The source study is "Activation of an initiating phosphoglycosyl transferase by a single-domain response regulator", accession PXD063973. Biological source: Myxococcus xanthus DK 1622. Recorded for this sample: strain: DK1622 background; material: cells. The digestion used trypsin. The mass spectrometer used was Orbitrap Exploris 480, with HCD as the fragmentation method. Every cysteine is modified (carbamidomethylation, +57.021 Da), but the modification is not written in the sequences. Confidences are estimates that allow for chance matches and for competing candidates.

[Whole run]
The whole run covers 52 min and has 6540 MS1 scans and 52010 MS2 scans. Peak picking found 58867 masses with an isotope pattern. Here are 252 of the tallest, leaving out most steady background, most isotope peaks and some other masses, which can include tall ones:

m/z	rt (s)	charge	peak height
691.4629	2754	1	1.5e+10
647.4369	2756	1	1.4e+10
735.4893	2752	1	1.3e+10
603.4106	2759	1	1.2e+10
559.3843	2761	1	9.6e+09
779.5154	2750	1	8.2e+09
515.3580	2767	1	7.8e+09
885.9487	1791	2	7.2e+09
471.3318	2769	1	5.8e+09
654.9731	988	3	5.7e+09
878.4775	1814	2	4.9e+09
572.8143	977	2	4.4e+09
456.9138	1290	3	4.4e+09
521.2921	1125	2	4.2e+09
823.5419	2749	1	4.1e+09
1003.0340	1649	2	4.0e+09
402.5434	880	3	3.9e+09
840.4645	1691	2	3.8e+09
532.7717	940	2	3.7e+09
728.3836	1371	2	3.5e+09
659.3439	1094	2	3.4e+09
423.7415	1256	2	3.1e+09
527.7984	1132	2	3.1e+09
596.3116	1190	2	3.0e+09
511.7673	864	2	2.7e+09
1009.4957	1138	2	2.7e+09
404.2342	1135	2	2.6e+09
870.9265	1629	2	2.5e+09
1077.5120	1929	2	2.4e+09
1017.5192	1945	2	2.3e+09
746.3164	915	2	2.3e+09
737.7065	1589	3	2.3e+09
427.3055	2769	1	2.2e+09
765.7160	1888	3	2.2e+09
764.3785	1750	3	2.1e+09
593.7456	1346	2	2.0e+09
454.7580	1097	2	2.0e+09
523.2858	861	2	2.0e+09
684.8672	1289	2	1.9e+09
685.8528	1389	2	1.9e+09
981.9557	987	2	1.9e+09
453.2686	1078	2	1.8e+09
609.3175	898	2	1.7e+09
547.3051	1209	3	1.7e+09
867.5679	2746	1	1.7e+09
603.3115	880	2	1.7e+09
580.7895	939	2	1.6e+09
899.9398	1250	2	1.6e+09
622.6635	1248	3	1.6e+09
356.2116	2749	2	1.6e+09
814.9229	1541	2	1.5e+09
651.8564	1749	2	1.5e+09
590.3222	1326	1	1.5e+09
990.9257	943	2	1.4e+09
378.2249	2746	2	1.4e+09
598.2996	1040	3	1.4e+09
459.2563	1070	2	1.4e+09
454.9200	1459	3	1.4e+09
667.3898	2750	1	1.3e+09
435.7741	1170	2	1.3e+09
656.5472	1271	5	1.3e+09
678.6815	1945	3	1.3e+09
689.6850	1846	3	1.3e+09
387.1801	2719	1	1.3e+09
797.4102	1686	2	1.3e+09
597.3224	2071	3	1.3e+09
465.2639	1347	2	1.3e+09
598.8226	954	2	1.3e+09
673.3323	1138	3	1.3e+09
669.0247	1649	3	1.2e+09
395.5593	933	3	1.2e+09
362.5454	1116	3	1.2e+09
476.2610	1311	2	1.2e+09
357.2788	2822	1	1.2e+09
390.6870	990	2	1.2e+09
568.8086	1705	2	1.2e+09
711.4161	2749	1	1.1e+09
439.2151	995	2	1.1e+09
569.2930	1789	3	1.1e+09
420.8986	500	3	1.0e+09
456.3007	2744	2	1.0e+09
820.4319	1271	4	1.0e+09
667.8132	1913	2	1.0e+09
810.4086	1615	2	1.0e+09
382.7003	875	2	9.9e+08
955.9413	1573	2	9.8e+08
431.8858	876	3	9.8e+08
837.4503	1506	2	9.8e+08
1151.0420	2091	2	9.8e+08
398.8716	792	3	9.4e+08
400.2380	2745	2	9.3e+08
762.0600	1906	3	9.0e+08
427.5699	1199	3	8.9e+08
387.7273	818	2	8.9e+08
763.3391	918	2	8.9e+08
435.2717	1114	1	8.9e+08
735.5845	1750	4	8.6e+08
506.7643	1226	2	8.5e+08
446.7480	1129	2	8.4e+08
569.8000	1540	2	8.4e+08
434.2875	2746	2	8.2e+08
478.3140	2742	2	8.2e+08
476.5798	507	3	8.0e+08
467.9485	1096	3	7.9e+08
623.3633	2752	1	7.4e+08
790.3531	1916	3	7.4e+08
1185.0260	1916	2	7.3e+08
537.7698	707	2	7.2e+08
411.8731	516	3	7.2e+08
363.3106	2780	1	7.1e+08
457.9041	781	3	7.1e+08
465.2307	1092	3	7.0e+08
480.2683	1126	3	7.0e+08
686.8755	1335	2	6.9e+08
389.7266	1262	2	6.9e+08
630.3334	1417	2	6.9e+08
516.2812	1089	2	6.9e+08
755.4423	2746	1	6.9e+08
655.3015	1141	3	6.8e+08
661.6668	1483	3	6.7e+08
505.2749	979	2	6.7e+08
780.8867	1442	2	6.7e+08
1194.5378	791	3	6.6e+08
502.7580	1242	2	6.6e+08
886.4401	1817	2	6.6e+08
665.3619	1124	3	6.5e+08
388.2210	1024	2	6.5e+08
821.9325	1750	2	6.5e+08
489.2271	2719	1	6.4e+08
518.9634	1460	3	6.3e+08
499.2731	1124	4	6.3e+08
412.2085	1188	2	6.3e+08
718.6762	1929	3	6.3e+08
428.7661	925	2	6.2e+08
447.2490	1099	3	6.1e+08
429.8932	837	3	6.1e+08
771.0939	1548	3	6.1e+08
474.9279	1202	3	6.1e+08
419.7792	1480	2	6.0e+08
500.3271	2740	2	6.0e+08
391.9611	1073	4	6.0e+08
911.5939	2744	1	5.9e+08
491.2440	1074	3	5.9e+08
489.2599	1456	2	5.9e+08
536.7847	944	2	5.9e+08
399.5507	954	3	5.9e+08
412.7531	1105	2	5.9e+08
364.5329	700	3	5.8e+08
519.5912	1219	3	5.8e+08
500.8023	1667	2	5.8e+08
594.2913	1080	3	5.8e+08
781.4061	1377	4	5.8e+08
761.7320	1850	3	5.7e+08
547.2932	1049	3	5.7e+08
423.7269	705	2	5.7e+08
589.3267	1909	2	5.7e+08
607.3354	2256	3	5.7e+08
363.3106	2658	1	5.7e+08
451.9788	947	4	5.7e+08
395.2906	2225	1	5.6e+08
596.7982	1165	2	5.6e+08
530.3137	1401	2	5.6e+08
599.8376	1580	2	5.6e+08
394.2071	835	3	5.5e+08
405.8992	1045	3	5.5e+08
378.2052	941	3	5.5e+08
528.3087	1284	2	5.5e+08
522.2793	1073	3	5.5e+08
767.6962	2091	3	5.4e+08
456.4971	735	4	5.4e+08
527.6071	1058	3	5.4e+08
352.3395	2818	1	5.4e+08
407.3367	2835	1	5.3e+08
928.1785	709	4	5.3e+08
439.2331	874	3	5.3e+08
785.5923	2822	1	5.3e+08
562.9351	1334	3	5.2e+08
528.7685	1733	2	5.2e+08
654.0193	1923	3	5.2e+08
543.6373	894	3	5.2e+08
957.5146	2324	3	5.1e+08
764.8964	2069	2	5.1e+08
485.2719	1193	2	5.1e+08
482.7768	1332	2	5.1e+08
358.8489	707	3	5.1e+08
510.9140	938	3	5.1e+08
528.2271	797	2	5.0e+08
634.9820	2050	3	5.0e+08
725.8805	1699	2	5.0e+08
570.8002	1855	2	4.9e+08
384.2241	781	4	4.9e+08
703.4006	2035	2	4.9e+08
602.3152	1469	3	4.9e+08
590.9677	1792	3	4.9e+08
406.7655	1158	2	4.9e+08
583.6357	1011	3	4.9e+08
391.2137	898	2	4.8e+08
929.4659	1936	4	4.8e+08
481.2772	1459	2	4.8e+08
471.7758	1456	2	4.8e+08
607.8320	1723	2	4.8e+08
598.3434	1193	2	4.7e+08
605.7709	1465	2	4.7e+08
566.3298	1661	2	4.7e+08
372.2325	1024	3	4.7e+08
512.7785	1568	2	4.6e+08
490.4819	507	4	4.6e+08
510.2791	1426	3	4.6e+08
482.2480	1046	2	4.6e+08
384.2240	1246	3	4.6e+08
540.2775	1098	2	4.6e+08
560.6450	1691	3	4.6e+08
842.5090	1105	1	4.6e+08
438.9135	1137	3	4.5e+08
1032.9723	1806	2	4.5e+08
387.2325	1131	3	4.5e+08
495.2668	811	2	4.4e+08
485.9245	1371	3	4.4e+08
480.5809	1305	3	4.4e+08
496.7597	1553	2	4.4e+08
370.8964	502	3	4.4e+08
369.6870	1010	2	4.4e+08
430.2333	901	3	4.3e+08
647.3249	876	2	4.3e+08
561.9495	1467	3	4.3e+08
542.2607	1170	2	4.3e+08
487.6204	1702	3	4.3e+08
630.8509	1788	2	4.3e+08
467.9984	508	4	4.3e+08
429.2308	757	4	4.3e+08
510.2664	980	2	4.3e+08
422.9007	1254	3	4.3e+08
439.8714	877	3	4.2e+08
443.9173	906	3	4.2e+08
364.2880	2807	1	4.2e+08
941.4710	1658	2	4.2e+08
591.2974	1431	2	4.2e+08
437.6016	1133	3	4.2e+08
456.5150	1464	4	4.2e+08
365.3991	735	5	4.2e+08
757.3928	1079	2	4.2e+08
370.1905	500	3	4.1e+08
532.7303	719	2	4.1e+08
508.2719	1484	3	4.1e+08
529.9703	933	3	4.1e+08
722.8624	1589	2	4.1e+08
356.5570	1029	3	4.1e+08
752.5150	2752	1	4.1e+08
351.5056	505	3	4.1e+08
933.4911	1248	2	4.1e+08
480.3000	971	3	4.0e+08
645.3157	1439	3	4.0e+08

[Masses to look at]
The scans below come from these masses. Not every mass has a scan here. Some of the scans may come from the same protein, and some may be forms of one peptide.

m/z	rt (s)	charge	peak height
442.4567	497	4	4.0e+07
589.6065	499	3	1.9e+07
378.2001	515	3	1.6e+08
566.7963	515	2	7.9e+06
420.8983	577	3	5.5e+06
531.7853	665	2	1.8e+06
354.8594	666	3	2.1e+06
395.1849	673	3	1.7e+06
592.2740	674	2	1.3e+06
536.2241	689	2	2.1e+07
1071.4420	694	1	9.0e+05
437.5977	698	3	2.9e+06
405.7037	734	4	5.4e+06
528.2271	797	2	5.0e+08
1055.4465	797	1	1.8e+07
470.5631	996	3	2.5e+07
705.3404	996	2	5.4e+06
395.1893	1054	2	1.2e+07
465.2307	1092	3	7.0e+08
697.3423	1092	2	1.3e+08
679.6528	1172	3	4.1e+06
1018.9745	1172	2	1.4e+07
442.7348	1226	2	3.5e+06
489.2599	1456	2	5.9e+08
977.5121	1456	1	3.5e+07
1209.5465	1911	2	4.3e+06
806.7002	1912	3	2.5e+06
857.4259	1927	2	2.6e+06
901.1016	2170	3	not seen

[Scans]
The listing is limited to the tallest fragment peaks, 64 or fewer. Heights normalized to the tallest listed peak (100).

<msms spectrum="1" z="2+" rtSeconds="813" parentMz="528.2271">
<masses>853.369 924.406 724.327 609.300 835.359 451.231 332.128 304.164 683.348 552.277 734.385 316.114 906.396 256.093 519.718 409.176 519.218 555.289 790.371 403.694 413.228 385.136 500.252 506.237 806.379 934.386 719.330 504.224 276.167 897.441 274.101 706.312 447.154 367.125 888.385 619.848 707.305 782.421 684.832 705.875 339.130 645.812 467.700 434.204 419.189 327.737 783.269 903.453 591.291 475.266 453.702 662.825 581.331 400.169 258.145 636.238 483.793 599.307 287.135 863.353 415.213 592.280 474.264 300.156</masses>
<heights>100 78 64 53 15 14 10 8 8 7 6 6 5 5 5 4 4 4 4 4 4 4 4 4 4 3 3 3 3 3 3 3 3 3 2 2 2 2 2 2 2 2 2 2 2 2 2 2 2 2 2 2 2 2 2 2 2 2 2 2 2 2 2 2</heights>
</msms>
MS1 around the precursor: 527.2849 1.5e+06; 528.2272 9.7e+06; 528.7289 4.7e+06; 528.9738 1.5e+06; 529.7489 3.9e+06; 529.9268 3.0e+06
Fragment matches: y2 = 304.164 | y3 = 451.231 | y4 = 552.277 | y5 = 609.300 | y6 = 724.327 | y7 = 853.369 | y8 = 924.406 | b3 = 332.128 | b4 = 447.154 | y2-NH3 = 287.135 | y3-NH3 = 434.204 | y5-H2O = 591.291 | y6-H2O = 706.312 | y6-NH3 = 707.305 | y7-H2O = 835.359 | y8-H2O = 906.396 | y8-H2O++ = 453.702 | precursor-H2O++ = 519.218 | precursor-NH3++ = 519.718 | int(DGT-H2O) = 256.093 | int(DGT) = 274.101 | int(AED) = 316.114
Likeliest peptide: MAEDGTFER - 99%
Protein: Small ribosomal subunit protein uS2 (rpsB, Q1D1H9)

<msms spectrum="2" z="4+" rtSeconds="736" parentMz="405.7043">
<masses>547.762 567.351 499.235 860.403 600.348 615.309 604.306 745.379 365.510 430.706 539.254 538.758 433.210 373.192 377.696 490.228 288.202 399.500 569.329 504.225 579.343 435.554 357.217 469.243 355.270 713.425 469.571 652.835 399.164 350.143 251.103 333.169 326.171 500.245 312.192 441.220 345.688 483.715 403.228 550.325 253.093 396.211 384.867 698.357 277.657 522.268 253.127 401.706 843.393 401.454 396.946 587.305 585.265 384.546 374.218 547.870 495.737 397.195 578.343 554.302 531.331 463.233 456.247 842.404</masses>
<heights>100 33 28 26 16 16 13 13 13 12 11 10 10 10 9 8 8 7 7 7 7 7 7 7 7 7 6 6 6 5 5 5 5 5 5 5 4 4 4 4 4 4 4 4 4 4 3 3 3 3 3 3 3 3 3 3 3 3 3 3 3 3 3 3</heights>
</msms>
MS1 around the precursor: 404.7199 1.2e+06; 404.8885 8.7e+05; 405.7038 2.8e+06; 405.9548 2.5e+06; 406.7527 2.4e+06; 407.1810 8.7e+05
Fragment matches: nothing assigned
Likeliest peptide: no peptide assigned

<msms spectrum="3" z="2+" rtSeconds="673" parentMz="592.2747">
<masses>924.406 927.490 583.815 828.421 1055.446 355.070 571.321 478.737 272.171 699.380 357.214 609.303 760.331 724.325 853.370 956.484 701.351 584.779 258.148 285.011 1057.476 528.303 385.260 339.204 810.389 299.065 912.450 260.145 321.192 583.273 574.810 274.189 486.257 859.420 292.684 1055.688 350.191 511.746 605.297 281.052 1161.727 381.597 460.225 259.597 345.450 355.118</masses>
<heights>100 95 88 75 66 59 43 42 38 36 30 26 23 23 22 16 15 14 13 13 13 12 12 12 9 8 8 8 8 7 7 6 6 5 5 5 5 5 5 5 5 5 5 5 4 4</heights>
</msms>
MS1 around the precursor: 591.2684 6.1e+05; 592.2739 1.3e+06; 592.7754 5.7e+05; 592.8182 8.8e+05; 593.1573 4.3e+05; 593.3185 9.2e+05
Against scan 1, this peptide measures about 128.10 Da heavier. Shared peaks include scan 1's y5, y6, y7 and y8. Shifted by that mass: that scan's b3 to 460.225 (b4 here).
Fragment matches: y5 = 609.303 | y6 = 724.325 | y7 = 853.370 | y8 = 924.406 | y9 = 1055.446 | b2 = 260.145 | b4 = 460.225 | precursor-H2O++ = 583.273
Likeliest peptide: KMAEDGTFER - 99%
Protein: Small ribosomal subunit protein uS2 (rpsB, Q1D1H9)

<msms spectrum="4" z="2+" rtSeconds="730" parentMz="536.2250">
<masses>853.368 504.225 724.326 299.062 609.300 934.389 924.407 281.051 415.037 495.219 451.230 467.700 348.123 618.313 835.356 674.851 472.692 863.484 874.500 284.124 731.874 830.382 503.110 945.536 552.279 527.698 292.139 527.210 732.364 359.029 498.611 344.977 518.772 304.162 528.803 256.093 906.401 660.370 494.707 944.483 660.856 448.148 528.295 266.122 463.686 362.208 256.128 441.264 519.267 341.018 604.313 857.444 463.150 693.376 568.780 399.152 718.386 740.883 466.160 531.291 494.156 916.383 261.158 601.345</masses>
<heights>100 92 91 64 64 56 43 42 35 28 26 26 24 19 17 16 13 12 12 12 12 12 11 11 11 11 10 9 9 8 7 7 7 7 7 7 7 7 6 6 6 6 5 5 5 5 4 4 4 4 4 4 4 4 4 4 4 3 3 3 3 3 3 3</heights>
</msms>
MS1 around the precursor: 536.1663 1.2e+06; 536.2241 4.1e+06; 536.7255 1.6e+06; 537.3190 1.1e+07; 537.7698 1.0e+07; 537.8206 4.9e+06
Relative to scan 1, the neutral mass is about 16.00 Da heavier. The peaks in common include scan 1's y2, y3, y4, y5, y6, y7 and y8. Moved by the same mass: that scan's b3 to 348.123, b4 to 463.150.
Fragment matches: y2 = 304.162 | y3 = 451.230 | y4 = 552.279 | y5 = 609.300 | y6 = 724.326 | y7 = 853.368 | y8 = 924.407 | b3 = 348.123 | b4 = 463.150 | y7-H2O = 835.356 | y8-H2O = 906.401 | b3-CH4SO = 284.124 | b4-CH4SO = 399.152 | precursor-CH4SO++ = 504.225
Likeliest peptide: M[+15.9949]AEDGTFER - 99%
Protein: Small ribosomal subunit protein uS2 (rpsB, Q1D1H9)

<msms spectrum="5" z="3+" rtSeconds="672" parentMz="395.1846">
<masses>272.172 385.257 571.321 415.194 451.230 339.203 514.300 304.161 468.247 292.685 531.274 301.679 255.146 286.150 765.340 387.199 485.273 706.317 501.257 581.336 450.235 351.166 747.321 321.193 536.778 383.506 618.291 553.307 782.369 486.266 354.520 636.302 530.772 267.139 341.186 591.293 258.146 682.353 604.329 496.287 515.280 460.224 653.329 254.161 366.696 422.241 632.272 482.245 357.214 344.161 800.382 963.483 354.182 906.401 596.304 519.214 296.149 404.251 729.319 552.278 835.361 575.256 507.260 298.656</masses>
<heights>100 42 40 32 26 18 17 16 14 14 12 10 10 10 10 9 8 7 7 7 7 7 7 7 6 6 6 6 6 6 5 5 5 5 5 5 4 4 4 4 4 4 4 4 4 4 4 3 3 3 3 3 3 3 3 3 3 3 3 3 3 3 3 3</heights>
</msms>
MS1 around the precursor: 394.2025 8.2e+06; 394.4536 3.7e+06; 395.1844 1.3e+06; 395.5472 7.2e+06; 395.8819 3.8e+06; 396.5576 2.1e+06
Compared with scan 1, the neutral mass is about 128.09 Da heavier. Recurring here: scan 1's y2, y3 and y4. Shifted by that mass: that scan's b3 to 460.224 (b4 here), b4 to 575.256 (b5 here).
Fragment matches: y2 = 304.161 | y3 = 451.230 | y4 = 552.278 | b4 = 460.224 | b5 = 575.256 | b6 = 632.272 | y2-H2O = 286.150 | y5-H2O = 591.293 | y5-H2O++ = 296.149 | y6-H2O = 706.317 | y7-H2O = 835.361 | y8-H2O = 906.401
Likeliest peptide: KMAEDGTFER - 99%
Protein: Small ribosomal subunit protein uS2 (rpsB, Q1D1H9)

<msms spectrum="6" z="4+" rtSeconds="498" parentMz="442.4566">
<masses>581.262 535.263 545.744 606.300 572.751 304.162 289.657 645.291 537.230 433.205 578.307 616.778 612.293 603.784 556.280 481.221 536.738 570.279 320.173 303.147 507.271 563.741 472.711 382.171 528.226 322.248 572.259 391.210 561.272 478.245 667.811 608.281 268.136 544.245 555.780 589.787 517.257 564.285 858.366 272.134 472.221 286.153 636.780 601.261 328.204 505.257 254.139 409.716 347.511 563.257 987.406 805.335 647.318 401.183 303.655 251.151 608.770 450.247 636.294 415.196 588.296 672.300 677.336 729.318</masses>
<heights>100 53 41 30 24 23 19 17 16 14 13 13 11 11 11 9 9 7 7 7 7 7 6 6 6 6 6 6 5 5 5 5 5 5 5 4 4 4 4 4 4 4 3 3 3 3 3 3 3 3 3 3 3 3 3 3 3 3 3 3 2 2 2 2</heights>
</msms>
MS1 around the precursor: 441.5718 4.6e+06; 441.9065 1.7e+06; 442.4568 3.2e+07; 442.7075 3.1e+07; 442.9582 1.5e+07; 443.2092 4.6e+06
Fragment matches: y2 = 304.162 | y3 = 433.205 | y6 = 805.335 | y7++ = 481.221 | y8++ = 545.744 | y9++ = 581.262 | y10++ = 616.778 | y11++ = 645.291 | b2 = 320.173 | b3 = 391.210 | b4 = 478.245 | b5 = 535.263 | b5++ = 268.136 | b6 = 606.300 | b6++ = 303.655 | b7 = 677.336 | b11++ = 603.784 | b12++ = 667.811 | y2-H2O = 286.153 | y3-H2O = 415.196 | y4-H2O++ = 272.134 | y5-H2O = 672.300 | y7-H2O++ = 472.221 | y7-NH3++ = 472.711 | y8-H2O++ = 536.738 | y8-NH3++ = 537.230 | y9-H2O++ = 572.259 | y9-NH3++ = 572.751 | y11-NH3++ = 636.780 | b2-NH3 = 303.147 | b5-H2O = 517.257 | b6-H2O = 588.296 | a4 = 450.247 | a5 = 507.271 | a6 = 578.307
Likeliest peptide: YRASGAAERDEQEER - 99%
Protein: Small ribosomal subunit protein uS2 (rpsB, Q1D1H9)

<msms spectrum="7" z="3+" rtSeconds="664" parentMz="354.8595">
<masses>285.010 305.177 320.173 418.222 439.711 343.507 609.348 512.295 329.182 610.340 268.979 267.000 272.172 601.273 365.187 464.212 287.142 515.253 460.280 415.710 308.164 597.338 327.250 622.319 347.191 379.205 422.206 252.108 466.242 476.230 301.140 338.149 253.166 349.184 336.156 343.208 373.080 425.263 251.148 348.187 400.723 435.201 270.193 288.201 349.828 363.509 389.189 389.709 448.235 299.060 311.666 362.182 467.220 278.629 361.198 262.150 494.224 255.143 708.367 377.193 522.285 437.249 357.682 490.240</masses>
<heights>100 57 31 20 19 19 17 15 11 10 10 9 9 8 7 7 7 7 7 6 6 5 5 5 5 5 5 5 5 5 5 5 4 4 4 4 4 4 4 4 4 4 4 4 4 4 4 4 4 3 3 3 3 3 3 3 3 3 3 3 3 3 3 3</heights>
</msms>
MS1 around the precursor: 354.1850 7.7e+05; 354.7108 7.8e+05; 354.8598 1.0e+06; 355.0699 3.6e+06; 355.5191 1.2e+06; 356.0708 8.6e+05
Fragment matches: y3 = 365.187 | y4 = 494.224 | y5 = 622.319 | y5++ = 311.666 | y6++ = 361.198 | y7++ = 389.709 | y8++ = 418.222 | y9-NH3++ = 466.242 | precursor-NH3+++ = 349.184
Likeliest peptide: NLGGVKEMSK - 90%
Protein: Small ribosomal subunit protein uS2 (rpsB, Q1D1H9)

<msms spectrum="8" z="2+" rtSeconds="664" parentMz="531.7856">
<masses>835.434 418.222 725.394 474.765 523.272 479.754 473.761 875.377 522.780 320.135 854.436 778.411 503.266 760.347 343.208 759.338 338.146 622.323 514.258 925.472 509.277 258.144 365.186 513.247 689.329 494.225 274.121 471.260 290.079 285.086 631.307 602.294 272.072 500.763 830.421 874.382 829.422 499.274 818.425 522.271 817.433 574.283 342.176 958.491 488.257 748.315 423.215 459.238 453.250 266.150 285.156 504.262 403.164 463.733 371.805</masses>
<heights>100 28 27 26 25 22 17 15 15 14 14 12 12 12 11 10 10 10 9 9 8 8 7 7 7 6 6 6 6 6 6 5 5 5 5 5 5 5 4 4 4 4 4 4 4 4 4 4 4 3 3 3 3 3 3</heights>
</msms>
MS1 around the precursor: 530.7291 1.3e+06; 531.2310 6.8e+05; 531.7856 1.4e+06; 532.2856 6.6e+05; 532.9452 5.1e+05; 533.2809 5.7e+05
Same neutral mass as scan 7, in a different charge state and at about the same time. Shared peaks include scan 7's y3, y4, y5 and y8++.
Fragment matches: y3 = 365.186 | y4 = 494.225 | y5 = 622.323 | y7 = 778.411 | y8 = 835.434 | y8++ = 418.222 | y9++ = 474.765 | b3 = 285.156 | b4 = 342.176 | b8 = 829.422 | y8-H2O = 817.433 | precursor-H2O++ = 522.780 | precursor-NH3++ = 523.272 | int(KE) = 258.144 | int(VKEM) = 488.257
Likeliest peptide: NLGGVKEMSK - 99%
Protein: Small ribosomal subunit protein uS2 (rpsB, Q1D1H9)

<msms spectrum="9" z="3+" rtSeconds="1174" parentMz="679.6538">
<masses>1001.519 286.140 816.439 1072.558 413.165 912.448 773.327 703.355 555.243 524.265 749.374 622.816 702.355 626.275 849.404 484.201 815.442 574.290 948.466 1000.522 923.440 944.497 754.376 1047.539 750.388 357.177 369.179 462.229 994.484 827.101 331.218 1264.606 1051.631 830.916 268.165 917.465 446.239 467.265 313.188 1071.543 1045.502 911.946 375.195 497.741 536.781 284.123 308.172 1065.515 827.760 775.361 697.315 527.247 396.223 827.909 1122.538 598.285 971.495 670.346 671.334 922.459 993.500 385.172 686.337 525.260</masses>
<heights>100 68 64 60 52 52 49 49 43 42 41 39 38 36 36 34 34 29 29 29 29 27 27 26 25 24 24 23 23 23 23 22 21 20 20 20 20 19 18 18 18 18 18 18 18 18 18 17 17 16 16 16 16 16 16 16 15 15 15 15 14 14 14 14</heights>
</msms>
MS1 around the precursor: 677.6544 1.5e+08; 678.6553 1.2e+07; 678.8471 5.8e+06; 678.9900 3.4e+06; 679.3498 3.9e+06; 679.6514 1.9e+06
Fragment matches: y8 = 773.327 | b5 = 396.223 | b6 = 467.265 | b9 = 754.376 | b11 = 922.459 | b12 = 993.500 | b13 = 1122.538 | b15 = 1264.606
Likeliest peptide: GAAPVASAEPAAEAAPEGEAAAE - 90%
Protein: Small ribosomal subunit protein uS2 (rpsB, Q1D1H9)

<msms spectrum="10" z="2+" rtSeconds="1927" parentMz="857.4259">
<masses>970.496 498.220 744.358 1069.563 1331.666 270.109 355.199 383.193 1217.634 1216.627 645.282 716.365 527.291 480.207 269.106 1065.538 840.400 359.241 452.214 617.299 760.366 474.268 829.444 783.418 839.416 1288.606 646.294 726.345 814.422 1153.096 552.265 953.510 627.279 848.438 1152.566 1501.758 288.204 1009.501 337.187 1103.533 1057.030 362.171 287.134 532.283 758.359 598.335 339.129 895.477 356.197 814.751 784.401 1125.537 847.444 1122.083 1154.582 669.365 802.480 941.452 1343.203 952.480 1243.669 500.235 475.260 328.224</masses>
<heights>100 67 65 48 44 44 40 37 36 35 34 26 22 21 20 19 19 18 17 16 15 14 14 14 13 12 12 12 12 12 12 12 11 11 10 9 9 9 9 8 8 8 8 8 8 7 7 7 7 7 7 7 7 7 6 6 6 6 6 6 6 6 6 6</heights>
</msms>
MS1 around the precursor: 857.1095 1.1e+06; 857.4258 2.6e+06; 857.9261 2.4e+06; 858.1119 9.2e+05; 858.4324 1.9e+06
Fragment matches: y2 = 288.204 | y3 = 359.241 | y4 = 474.268 | y7 = 760.366 | y9 = 970.496 | y10 = 1069.563 | y11 = 1216.627 | y12 = 1331.666 | y14 = 1501.758 | b3 = 270.109 | b4 = 383.193 | b5 = 498.220 | b6 = 645.282 | b7 = 744.358 | y9-H2O = 952.480 | b5-H2O = 480.207 | b6-H2O = 627.279 | b7-H2O = 726.345 | a4 = 355.199 | a7 = 716.365 | int(DFV) = 362.171 | y11 isotope = 1217.634
Likeliest peptide: PDGIDFVIPGNDDAIR - 99%
Protein: Small ribosomal subunit protein uS2 (rpsB, Q1D1H9)

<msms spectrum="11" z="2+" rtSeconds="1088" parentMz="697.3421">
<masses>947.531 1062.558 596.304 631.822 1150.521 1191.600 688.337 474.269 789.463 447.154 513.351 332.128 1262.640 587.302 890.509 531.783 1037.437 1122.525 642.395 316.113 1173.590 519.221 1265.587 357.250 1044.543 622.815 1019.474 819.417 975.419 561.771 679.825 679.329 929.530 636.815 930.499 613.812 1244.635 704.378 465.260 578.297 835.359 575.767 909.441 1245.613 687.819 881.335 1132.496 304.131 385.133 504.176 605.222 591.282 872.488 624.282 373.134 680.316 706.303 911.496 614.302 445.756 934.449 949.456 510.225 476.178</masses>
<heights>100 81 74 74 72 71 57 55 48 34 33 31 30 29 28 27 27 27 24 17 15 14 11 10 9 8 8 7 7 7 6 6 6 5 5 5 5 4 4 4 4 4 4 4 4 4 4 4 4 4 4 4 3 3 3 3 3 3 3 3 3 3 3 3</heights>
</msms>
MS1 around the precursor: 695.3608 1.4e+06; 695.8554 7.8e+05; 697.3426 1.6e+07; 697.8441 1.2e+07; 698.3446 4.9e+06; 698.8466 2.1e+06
Compared with scan 1, this peptide measures about 338.23 Da heavier. Recurring here: that scan's b3 and b4. Moved by the same mass: scan 1's y2 to 642.395 (y5 here), y3 to 789.463 (y6 here), y4 to 890.509 (y7 here), y5 to 947.531 (y8 here), y6 to 1062.558 (y9 here).
Fragment matches: y3 = 357.250 | y4 = 513.351 | y5 = 642.395 | y6 = 789.463 | y7 = 890.509 | y7++ = 445.756 | y8 = 947.531 | y8++ = 474.269 | y9 = 1062.558 | y9++ = 531.783 | y10 = 1191.600 | y10++ = 596.304 | y11 = 1262.640 | y11++ = 631.822 | b3 = 332.128 | b4 = 447.154 | b5 = 504.176 | b6 = 605.222 | b8 = 881.335 | b9 = 1037.437 | b9++ = 519.221 | b10 = 1150.521 | b10++ = 575.767 | y8-NH3 = 930.499 | y8-H2O++ = 465.260 | y9-H2O = 1044.543 | y10-H2O = 1173.590 | y10-H2O++ = 587.302 | y11-H2O = 1244.635 | y11-NH3 = 1245.613 | y11-H2O++ = 622.815 | a3 = 304.131 | a5 = 476.178 | a10 = 1122.525 | precursor-H2O++ = 688.337 | int(AED) = 316.113 | int(AEDG) = 373.134
Likeliest peptide: MAEDGTFERLPK - 99%
Protein: Small ribosomal subunit protein uS2 (rpsB, Q1D1H9)

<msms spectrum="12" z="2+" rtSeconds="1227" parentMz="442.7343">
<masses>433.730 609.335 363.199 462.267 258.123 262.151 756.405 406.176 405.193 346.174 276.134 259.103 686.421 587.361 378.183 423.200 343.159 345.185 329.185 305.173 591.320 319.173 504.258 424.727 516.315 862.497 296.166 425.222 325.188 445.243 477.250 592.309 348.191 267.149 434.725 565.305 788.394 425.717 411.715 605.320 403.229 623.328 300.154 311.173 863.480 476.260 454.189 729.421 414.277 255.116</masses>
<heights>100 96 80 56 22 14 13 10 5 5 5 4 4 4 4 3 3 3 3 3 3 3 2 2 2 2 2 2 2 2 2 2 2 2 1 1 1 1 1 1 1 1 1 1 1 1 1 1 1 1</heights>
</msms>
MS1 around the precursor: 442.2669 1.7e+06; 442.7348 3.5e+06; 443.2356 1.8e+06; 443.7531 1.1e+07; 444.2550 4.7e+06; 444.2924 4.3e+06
Fragment matches: y2 = 262.151 | y3 = 363.199 | y4 = 462.267 | y5 = 609.335 | y5++ = 305.173 | y6 = 756.405 | b2 = 276.134 | b3 = 423.200 | y3-H2O = 345.185 | y3-NH3 = 346.174 | y4-NH3 = 445.243 | y5-H2O = 591.320 | y5-NH3 = 592.309 | y5-H2O++ = 296.166 | b2-H2O = 258.123 | b3-H2O = 405.193 | b3-NH3 = 406.176 | b4-H2O = 504.258 | precursor-H2O++ = 433.730 | int(FVT) = 348.191
Likeliest peptide: QFFVTSR - 99%
Protein: Small ribosomal subunit protein uS2 (rpsB, Q1D1H9)

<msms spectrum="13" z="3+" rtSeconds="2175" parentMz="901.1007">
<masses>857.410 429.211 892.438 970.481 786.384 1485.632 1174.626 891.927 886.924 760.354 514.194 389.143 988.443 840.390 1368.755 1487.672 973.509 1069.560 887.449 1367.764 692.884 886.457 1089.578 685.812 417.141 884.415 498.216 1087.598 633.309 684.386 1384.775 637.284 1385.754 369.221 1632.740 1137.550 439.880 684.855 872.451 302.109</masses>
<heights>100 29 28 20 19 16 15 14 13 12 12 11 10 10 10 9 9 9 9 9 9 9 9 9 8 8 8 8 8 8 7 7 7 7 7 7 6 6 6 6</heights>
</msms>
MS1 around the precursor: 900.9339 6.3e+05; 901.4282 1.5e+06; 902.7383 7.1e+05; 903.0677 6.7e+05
Relative to scan 10, this peptide measures about 987.44 Da heavier. Shared peaks include that scan's y7, y9 and y10. Moved by the same mass: scan 10's b5 to 1485.632 (b14 here), b6 to 1632.740 (b15 here).
Fragment matches: y7 = 760.354 | y8 = 857.410 | y8++ = 429.211 | y9 = 970.481 | y10 = 1069.560 | b9 = 988.443 | b14 = 1485.632 | b15 = 1632.740 | y8-NH3 = 840.390 | int(PDGID) = 498.216
Likeliest peptide: IGLVDTNCDPDGIDFVIPGNDDAIR - 90%
Protein: Small ribosomal subunit protein uS2 (rpsB, Q1D1H9)

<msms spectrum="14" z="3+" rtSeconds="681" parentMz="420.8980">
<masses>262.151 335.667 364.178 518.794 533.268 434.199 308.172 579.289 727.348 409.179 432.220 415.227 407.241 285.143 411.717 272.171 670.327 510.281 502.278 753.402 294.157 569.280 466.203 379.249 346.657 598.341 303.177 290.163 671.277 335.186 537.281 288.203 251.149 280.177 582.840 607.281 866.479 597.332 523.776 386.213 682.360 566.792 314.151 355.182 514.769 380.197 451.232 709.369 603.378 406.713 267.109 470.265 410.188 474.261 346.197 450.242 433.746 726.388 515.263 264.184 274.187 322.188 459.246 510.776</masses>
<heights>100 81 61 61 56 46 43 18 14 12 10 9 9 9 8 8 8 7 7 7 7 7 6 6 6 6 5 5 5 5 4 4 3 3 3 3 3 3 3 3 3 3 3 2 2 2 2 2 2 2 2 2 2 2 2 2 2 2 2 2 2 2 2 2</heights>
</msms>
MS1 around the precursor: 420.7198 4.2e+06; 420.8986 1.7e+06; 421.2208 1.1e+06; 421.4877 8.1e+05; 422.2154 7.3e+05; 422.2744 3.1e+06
Fragment matches: y3 = 303.177 | y4 = 432.220 | y5 = 569.280 | y5++ = 285.143 | y6 = 682.360 | y7 = 753.402 | y8 = 866.479 | y8++ = 433.746 | y9++ = 502.278 | y9+++ = 335.186 | y10++ = 566.792 | b5++ = 290.163 | precursor-NH3+++ = 415.227
Likeliest peptide: KEHIAIHEAGR - 90%
Protein: Small ribosomal subunit protein uS2 (rpsB, Q1D1H9)

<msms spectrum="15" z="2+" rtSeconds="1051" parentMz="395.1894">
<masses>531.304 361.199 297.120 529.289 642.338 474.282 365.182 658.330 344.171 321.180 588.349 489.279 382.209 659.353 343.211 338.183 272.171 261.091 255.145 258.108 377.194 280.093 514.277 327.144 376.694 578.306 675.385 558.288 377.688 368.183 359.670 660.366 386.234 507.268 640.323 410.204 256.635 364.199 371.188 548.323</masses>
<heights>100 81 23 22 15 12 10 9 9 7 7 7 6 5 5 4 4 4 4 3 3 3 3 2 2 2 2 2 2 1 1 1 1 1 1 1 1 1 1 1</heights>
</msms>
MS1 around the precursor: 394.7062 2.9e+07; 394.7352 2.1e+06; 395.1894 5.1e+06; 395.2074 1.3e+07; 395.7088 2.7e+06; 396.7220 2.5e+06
Fragment matches: nothing assigned
Likeliest peptide: none found

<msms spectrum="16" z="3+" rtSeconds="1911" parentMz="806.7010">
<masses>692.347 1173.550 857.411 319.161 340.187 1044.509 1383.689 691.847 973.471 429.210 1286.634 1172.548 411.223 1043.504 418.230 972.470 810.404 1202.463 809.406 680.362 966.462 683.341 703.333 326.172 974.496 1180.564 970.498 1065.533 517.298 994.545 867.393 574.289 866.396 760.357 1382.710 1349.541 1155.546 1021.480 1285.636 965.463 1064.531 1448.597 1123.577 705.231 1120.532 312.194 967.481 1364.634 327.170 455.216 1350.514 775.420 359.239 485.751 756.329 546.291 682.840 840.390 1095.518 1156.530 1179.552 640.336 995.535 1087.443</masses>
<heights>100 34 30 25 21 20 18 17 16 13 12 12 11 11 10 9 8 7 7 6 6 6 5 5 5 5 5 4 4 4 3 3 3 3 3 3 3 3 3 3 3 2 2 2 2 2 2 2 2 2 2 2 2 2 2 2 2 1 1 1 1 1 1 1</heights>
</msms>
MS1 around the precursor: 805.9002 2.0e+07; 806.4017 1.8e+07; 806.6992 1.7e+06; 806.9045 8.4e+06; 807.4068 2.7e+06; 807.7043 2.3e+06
Compared with scan 13, this peptide measures about 283.20 Da lighter. Shared peaks include scan 13's y7, y8, y8++ and y9. Moved by the same mass: scan 13's b15 to 1349.541 (b12 here).
Fragment matches: y3 = 359.239 | y6 = 703.333 | y7 = 760.357 | y8 = 857.411 | y8++ = 429.210 | y9 = 970.498 | y9++ = 485.751 | b10 = 1087.443 | b11 = 1202.463 | b12 = 1349.541 | b13 = 1448.597 | y8-NH3 = 840.390
Likeliest peptide: VDTNCDPDGIDFVIPGNDDAIR - 90%
Protein: Small ribosomal subunit protein uS2 (rpsB, Q1D1H9)

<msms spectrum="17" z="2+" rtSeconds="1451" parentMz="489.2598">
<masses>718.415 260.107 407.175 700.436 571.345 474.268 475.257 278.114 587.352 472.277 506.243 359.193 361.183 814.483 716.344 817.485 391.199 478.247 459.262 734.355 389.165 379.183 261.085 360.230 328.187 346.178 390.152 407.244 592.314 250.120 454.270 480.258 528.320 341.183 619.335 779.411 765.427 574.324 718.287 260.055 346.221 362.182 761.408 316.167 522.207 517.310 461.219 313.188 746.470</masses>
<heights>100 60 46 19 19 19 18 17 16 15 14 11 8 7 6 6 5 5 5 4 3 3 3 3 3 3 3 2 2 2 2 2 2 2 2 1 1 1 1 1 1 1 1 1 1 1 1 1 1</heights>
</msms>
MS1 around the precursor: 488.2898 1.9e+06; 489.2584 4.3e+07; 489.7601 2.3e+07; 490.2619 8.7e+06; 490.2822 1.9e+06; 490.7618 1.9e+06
Fragment matches: y3 = 359.193 | y4 = 472.277 | y5 = 571.345 | y6 = 718.415 | y7 = 817.485 | b2 = 260.107 | b3 = 407.175 | b4 = 506.243 | b6 = 734.355 | y3-H2O = 341.183 | y4-H2O = 454.270 | b3-H2O = 389.165 | b6-H2O = 716.344 | a3 = 379.183 | a4 = 478.247 | precursor-H2O++ = 480.258 | int(VID) = 328.187 | int(FVI) = 360.230 | int(FVID) = 475.257
Likeliest peptide: CVFVIDPK - 99%
Protein: Small ribosomal subunit protein uS2 (rpsB, Q1D1H9)

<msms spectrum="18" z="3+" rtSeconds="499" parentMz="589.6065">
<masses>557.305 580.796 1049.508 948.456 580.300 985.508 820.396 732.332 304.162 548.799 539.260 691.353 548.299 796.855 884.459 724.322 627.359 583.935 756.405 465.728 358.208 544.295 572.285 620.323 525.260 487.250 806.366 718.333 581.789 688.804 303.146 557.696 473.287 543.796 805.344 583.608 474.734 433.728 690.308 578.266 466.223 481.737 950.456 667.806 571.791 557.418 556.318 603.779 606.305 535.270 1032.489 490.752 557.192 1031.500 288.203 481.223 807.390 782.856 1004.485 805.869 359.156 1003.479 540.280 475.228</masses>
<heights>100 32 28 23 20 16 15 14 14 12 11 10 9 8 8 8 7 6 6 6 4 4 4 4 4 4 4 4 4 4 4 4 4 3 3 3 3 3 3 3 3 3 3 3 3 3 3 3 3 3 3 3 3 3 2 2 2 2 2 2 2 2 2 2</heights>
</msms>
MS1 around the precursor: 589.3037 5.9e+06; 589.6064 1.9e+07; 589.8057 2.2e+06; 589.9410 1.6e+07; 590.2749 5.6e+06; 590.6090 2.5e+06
Same neutral mass as scan 6, at another charge and at about the same time. The peaks in common include scan 6's b5, b6, b11++, b12++, y2, y6 and y7++.
Fragment matches: y2 = 304.162 | y5 = 690.308 | y6 = 805.344 | y7++ = 481.223 | y12++ = 688.804 | y13++ = 724.322 | b5 = 535.270 | b6 = 606.305 | b8 = 806.366 | b9++ = 481.737 | b10++ = 539.260 | b11++ = 603.779 | b12++ = 667.806 | b13++ = 732.332 | b14++ = 796.855 | b2-NH3 = 303.146 | precursor-H2O+++ = 583.608 | precursor-NH3+++ = 583.935
Likeliest peptide: YRASGAAERDEQEER - 99%
Protein: Small ribosomal subunit protein uS2 (rpsB, Q1D1H9)

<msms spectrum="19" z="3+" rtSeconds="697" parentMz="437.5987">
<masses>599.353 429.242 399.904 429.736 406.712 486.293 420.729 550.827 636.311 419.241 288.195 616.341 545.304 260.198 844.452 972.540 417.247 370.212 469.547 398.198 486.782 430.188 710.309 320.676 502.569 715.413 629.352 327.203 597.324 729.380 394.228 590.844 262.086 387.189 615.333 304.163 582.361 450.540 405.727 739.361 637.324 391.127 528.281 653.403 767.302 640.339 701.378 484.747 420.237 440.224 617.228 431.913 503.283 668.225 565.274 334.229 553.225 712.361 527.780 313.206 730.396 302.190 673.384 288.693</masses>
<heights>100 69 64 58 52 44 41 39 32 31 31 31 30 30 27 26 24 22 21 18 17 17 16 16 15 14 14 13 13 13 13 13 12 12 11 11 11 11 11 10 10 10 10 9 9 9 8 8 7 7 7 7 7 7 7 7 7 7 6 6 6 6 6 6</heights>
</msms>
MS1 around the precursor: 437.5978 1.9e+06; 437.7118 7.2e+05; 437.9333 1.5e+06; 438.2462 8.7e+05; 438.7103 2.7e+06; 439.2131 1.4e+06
Fragment matches: y2 = 304.163 | y3 = 417.247 | y4 = 545.304 | y5 = 616.341 | y6 = 715.413 | y7 = 844.452 | y8 = 972.540 | y8++ = 486.782 | y9++ = 550.827 | y10++ = 599.353 | y10+++ = 399.904 | y4-NH3 = 528.281 | y10-NH3++ = 590.844 | int(PKKEV) = 582.361 | int(PKKEVA) = 653.403
Likeliest peptide: LPKKEVAQLER - 99%
Protein: Small ribosomal subunit protein uS2 (rpsB, Q1D1H9)

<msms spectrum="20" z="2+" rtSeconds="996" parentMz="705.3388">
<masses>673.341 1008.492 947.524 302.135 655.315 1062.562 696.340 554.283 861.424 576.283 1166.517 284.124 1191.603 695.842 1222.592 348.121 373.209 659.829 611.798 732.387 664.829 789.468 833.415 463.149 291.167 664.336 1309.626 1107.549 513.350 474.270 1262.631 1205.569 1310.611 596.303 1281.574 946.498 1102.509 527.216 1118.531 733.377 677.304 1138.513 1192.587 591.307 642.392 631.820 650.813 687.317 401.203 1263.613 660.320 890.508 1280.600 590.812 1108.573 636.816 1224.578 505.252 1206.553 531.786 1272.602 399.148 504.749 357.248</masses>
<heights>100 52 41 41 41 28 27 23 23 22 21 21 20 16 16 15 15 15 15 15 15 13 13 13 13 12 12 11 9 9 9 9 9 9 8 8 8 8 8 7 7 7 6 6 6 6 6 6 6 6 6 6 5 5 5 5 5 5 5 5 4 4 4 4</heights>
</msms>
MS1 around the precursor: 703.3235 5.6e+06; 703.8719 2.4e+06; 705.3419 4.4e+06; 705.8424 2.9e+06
Relative to scan 11, the neutral mass is about 15.99 Da heavier. Recurring here: that scan's y8, y8++, y9, y9++, y10, y10++, y11 and y11++. Moved by the same mass, divided by the ion's charge: that scan's b3 to 348.121, b4 to 463.149, b9++ to 527.216, b10 to 1166.517.
Fragment matches: y3 = 357.248 | y4 = 513.350 | y5 = 642.392 | y6 = 789.468 | y7 = 890.508 | y8 = 947.524 | y8++ = 474.270 | y9 = 1062.562 | y9++ = 531.786 | y10 = 1191.603 | y10++ = 596.303 | y11 = 1262.631 | y11++ = 631.820 | b3 = 348.121 | b4 = 463.149 | b9++ = 527.216 | b10 = 1166.517 | b3-CH4SO = 284.124 | b4-CH4SO = 399.148 | b10-CH4SO = 1102.509 | a10 = 1138.513 | precursor-CH4SO++ = 673.341 | precursor-H2O++ = 696.340
Likeliest peptide: M[+15.9949]AEDGTFERLPK - 99%
Protein: Small ribosomal subunit protein uS2 (rpsB, Q1D1H9)
Another precursor seems to contribute: VSDVFERPGMSGK, 2+, precursor 704.85. Ions: y3 = 291.167 | b3 = 302.135 | b4 = 401.203 | y6 = 576.283 | y7 = 732.387 | b7 = 833.415 | y8 = 861.424 | y9 = 1008.492 | b10 = 1118.531 | y11 = 1222.592 | y12 = 1309.626

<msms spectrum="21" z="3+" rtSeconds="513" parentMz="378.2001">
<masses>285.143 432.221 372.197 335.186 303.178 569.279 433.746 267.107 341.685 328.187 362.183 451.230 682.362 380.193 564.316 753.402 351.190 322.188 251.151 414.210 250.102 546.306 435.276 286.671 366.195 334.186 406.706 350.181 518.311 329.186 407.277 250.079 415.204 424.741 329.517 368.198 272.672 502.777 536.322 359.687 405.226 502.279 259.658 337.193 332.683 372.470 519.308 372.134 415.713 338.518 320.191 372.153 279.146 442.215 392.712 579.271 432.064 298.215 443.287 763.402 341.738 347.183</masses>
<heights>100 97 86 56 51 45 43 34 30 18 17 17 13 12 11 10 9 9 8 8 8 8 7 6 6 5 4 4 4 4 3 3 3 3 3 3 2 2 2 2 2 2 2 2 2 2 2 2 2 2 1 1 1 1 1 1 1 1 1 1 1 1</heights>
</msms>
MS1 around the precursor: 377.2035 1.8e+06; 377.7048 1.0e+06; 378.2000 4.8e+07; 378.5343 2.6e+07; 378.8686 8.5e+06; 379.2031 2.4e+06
Against scan 14, this peptide measures about 128.09 Da lighter. Shared peaks include that scan's y4, y5, y5++, y6, y7, y8++, y9++ and y9+++.
Fragment matches: y3 = 303.178 | y4 = 432.221 | y5 = 569.279 | y5++ = 285.143 | y6 = 682.362 | y6++ = 341.685 | y7 = 753.402 | y8++ = 433.746 | y9++ = 502.279 | y9+++ = 335.186 | b2 = 267.107 | b3 = 380.193 | b4 = 451.230 | b5 = 564.316 | b6++ = 351.190 | b7++ = 415.713 | y4-H2O = 414.210 | y6-H2O++ = 332.683 | y7-H2O++ = 368.198 | y8-H2O++ = 424.741 | b3-H2O = 362.183 | b5-H2O = 546.306 | b7-H2O++ = 406.706 | a5 = 536.322 | precursor-H2O+++ = 372.197 | int(HI) = 251.151 | int(IAI) = 298.215 | int(HIA) = 322.188 | y9++ isotope = 502.777
Likeliest peptide: EHIAIHEAGR - 99%
Protein: Small ribosomal subunit protein uS2 (rpsB, Q1D1H9)

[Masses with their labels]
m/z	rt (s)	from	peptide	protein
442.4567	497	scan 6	YRASGAAERDEQEER	rpsB
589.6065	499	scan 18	YRASGAAERDEQEER	rpsB
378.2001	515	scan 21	EHIAIHEAGR	rpsB
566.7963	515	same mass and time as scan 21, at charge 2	EHIAIHEAGR	rpsB
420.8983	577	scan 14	KEHIAIHEAGR	rpsB
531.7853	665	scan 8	NLGGVKEMSK	rpsB
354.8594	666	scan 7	NLGGVKEMSK	rpsB
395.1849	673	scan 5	KMAEDGTFER	rpsB
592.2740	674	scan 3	KMAEDGTFER	rpsB
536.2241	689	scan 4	M[+15.9949]AEDGTFER	rpsB
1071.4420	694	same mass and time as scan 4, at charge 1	M[+15.9949]AEDGTFER	rpsB
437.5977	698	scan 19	LPKKEVAQLER	rpsB
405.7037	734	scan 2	unlabelled	-
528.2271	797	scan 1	MAEDGTFER	rpsB
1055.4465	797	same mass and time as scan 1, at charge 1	MAEDGTFER	rpsB
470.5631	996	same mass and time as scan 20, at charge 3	M[+15.9949]AEDGTFERLPK	rpsB
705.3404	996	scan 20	M[+15.9949]AEDGTFERLPK	rpsB
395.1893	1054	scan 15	unlabelled	-
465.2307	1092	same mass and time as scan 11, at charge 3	MAEDGTFERLPK	rpsB
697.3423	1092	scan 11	MAEDGTFERLPK	rpsB
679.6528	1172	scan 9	GAAPVASAEPAAEAAPEGEAAAE	rpsB
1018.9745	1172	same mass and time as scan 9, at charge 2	GAAPVASAEPAAEAAPEGEAAAE	rpsB
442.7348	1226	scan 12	QFFVTSR	rpsB
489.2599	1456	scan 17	CVFVIDPK	rpsB
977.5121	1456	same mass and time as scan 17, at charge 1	CVFVIDPK	rpsB
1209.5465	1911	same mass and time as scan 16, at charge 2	VDTNCDPDGIDFVIPGNDDAIR	rpsB
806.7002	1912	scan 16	VDTNCDPDGIDFVIPGNDDAIR	rpsB
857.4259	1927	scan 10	PDGIDFVIPGNDDAIR	rpsB
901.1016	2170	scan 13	IGLVDTNCDPDGIDFVIPGNDDAIR	rpsB

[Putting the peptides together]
- Scans 1, 3, 4, 5, 6, 7, 8, 9, 10, 11, 12, 13, 14, 16, 17, 18, 19, 20 and 21: 14 peptides of Small ribosomal subunit protein uS2 (rpsB, Q1D1H9). These scans cover residues 92-98, 122-142, 150-159, 163-181, 187-211, 231-245 and 290-312 of its 312 residues.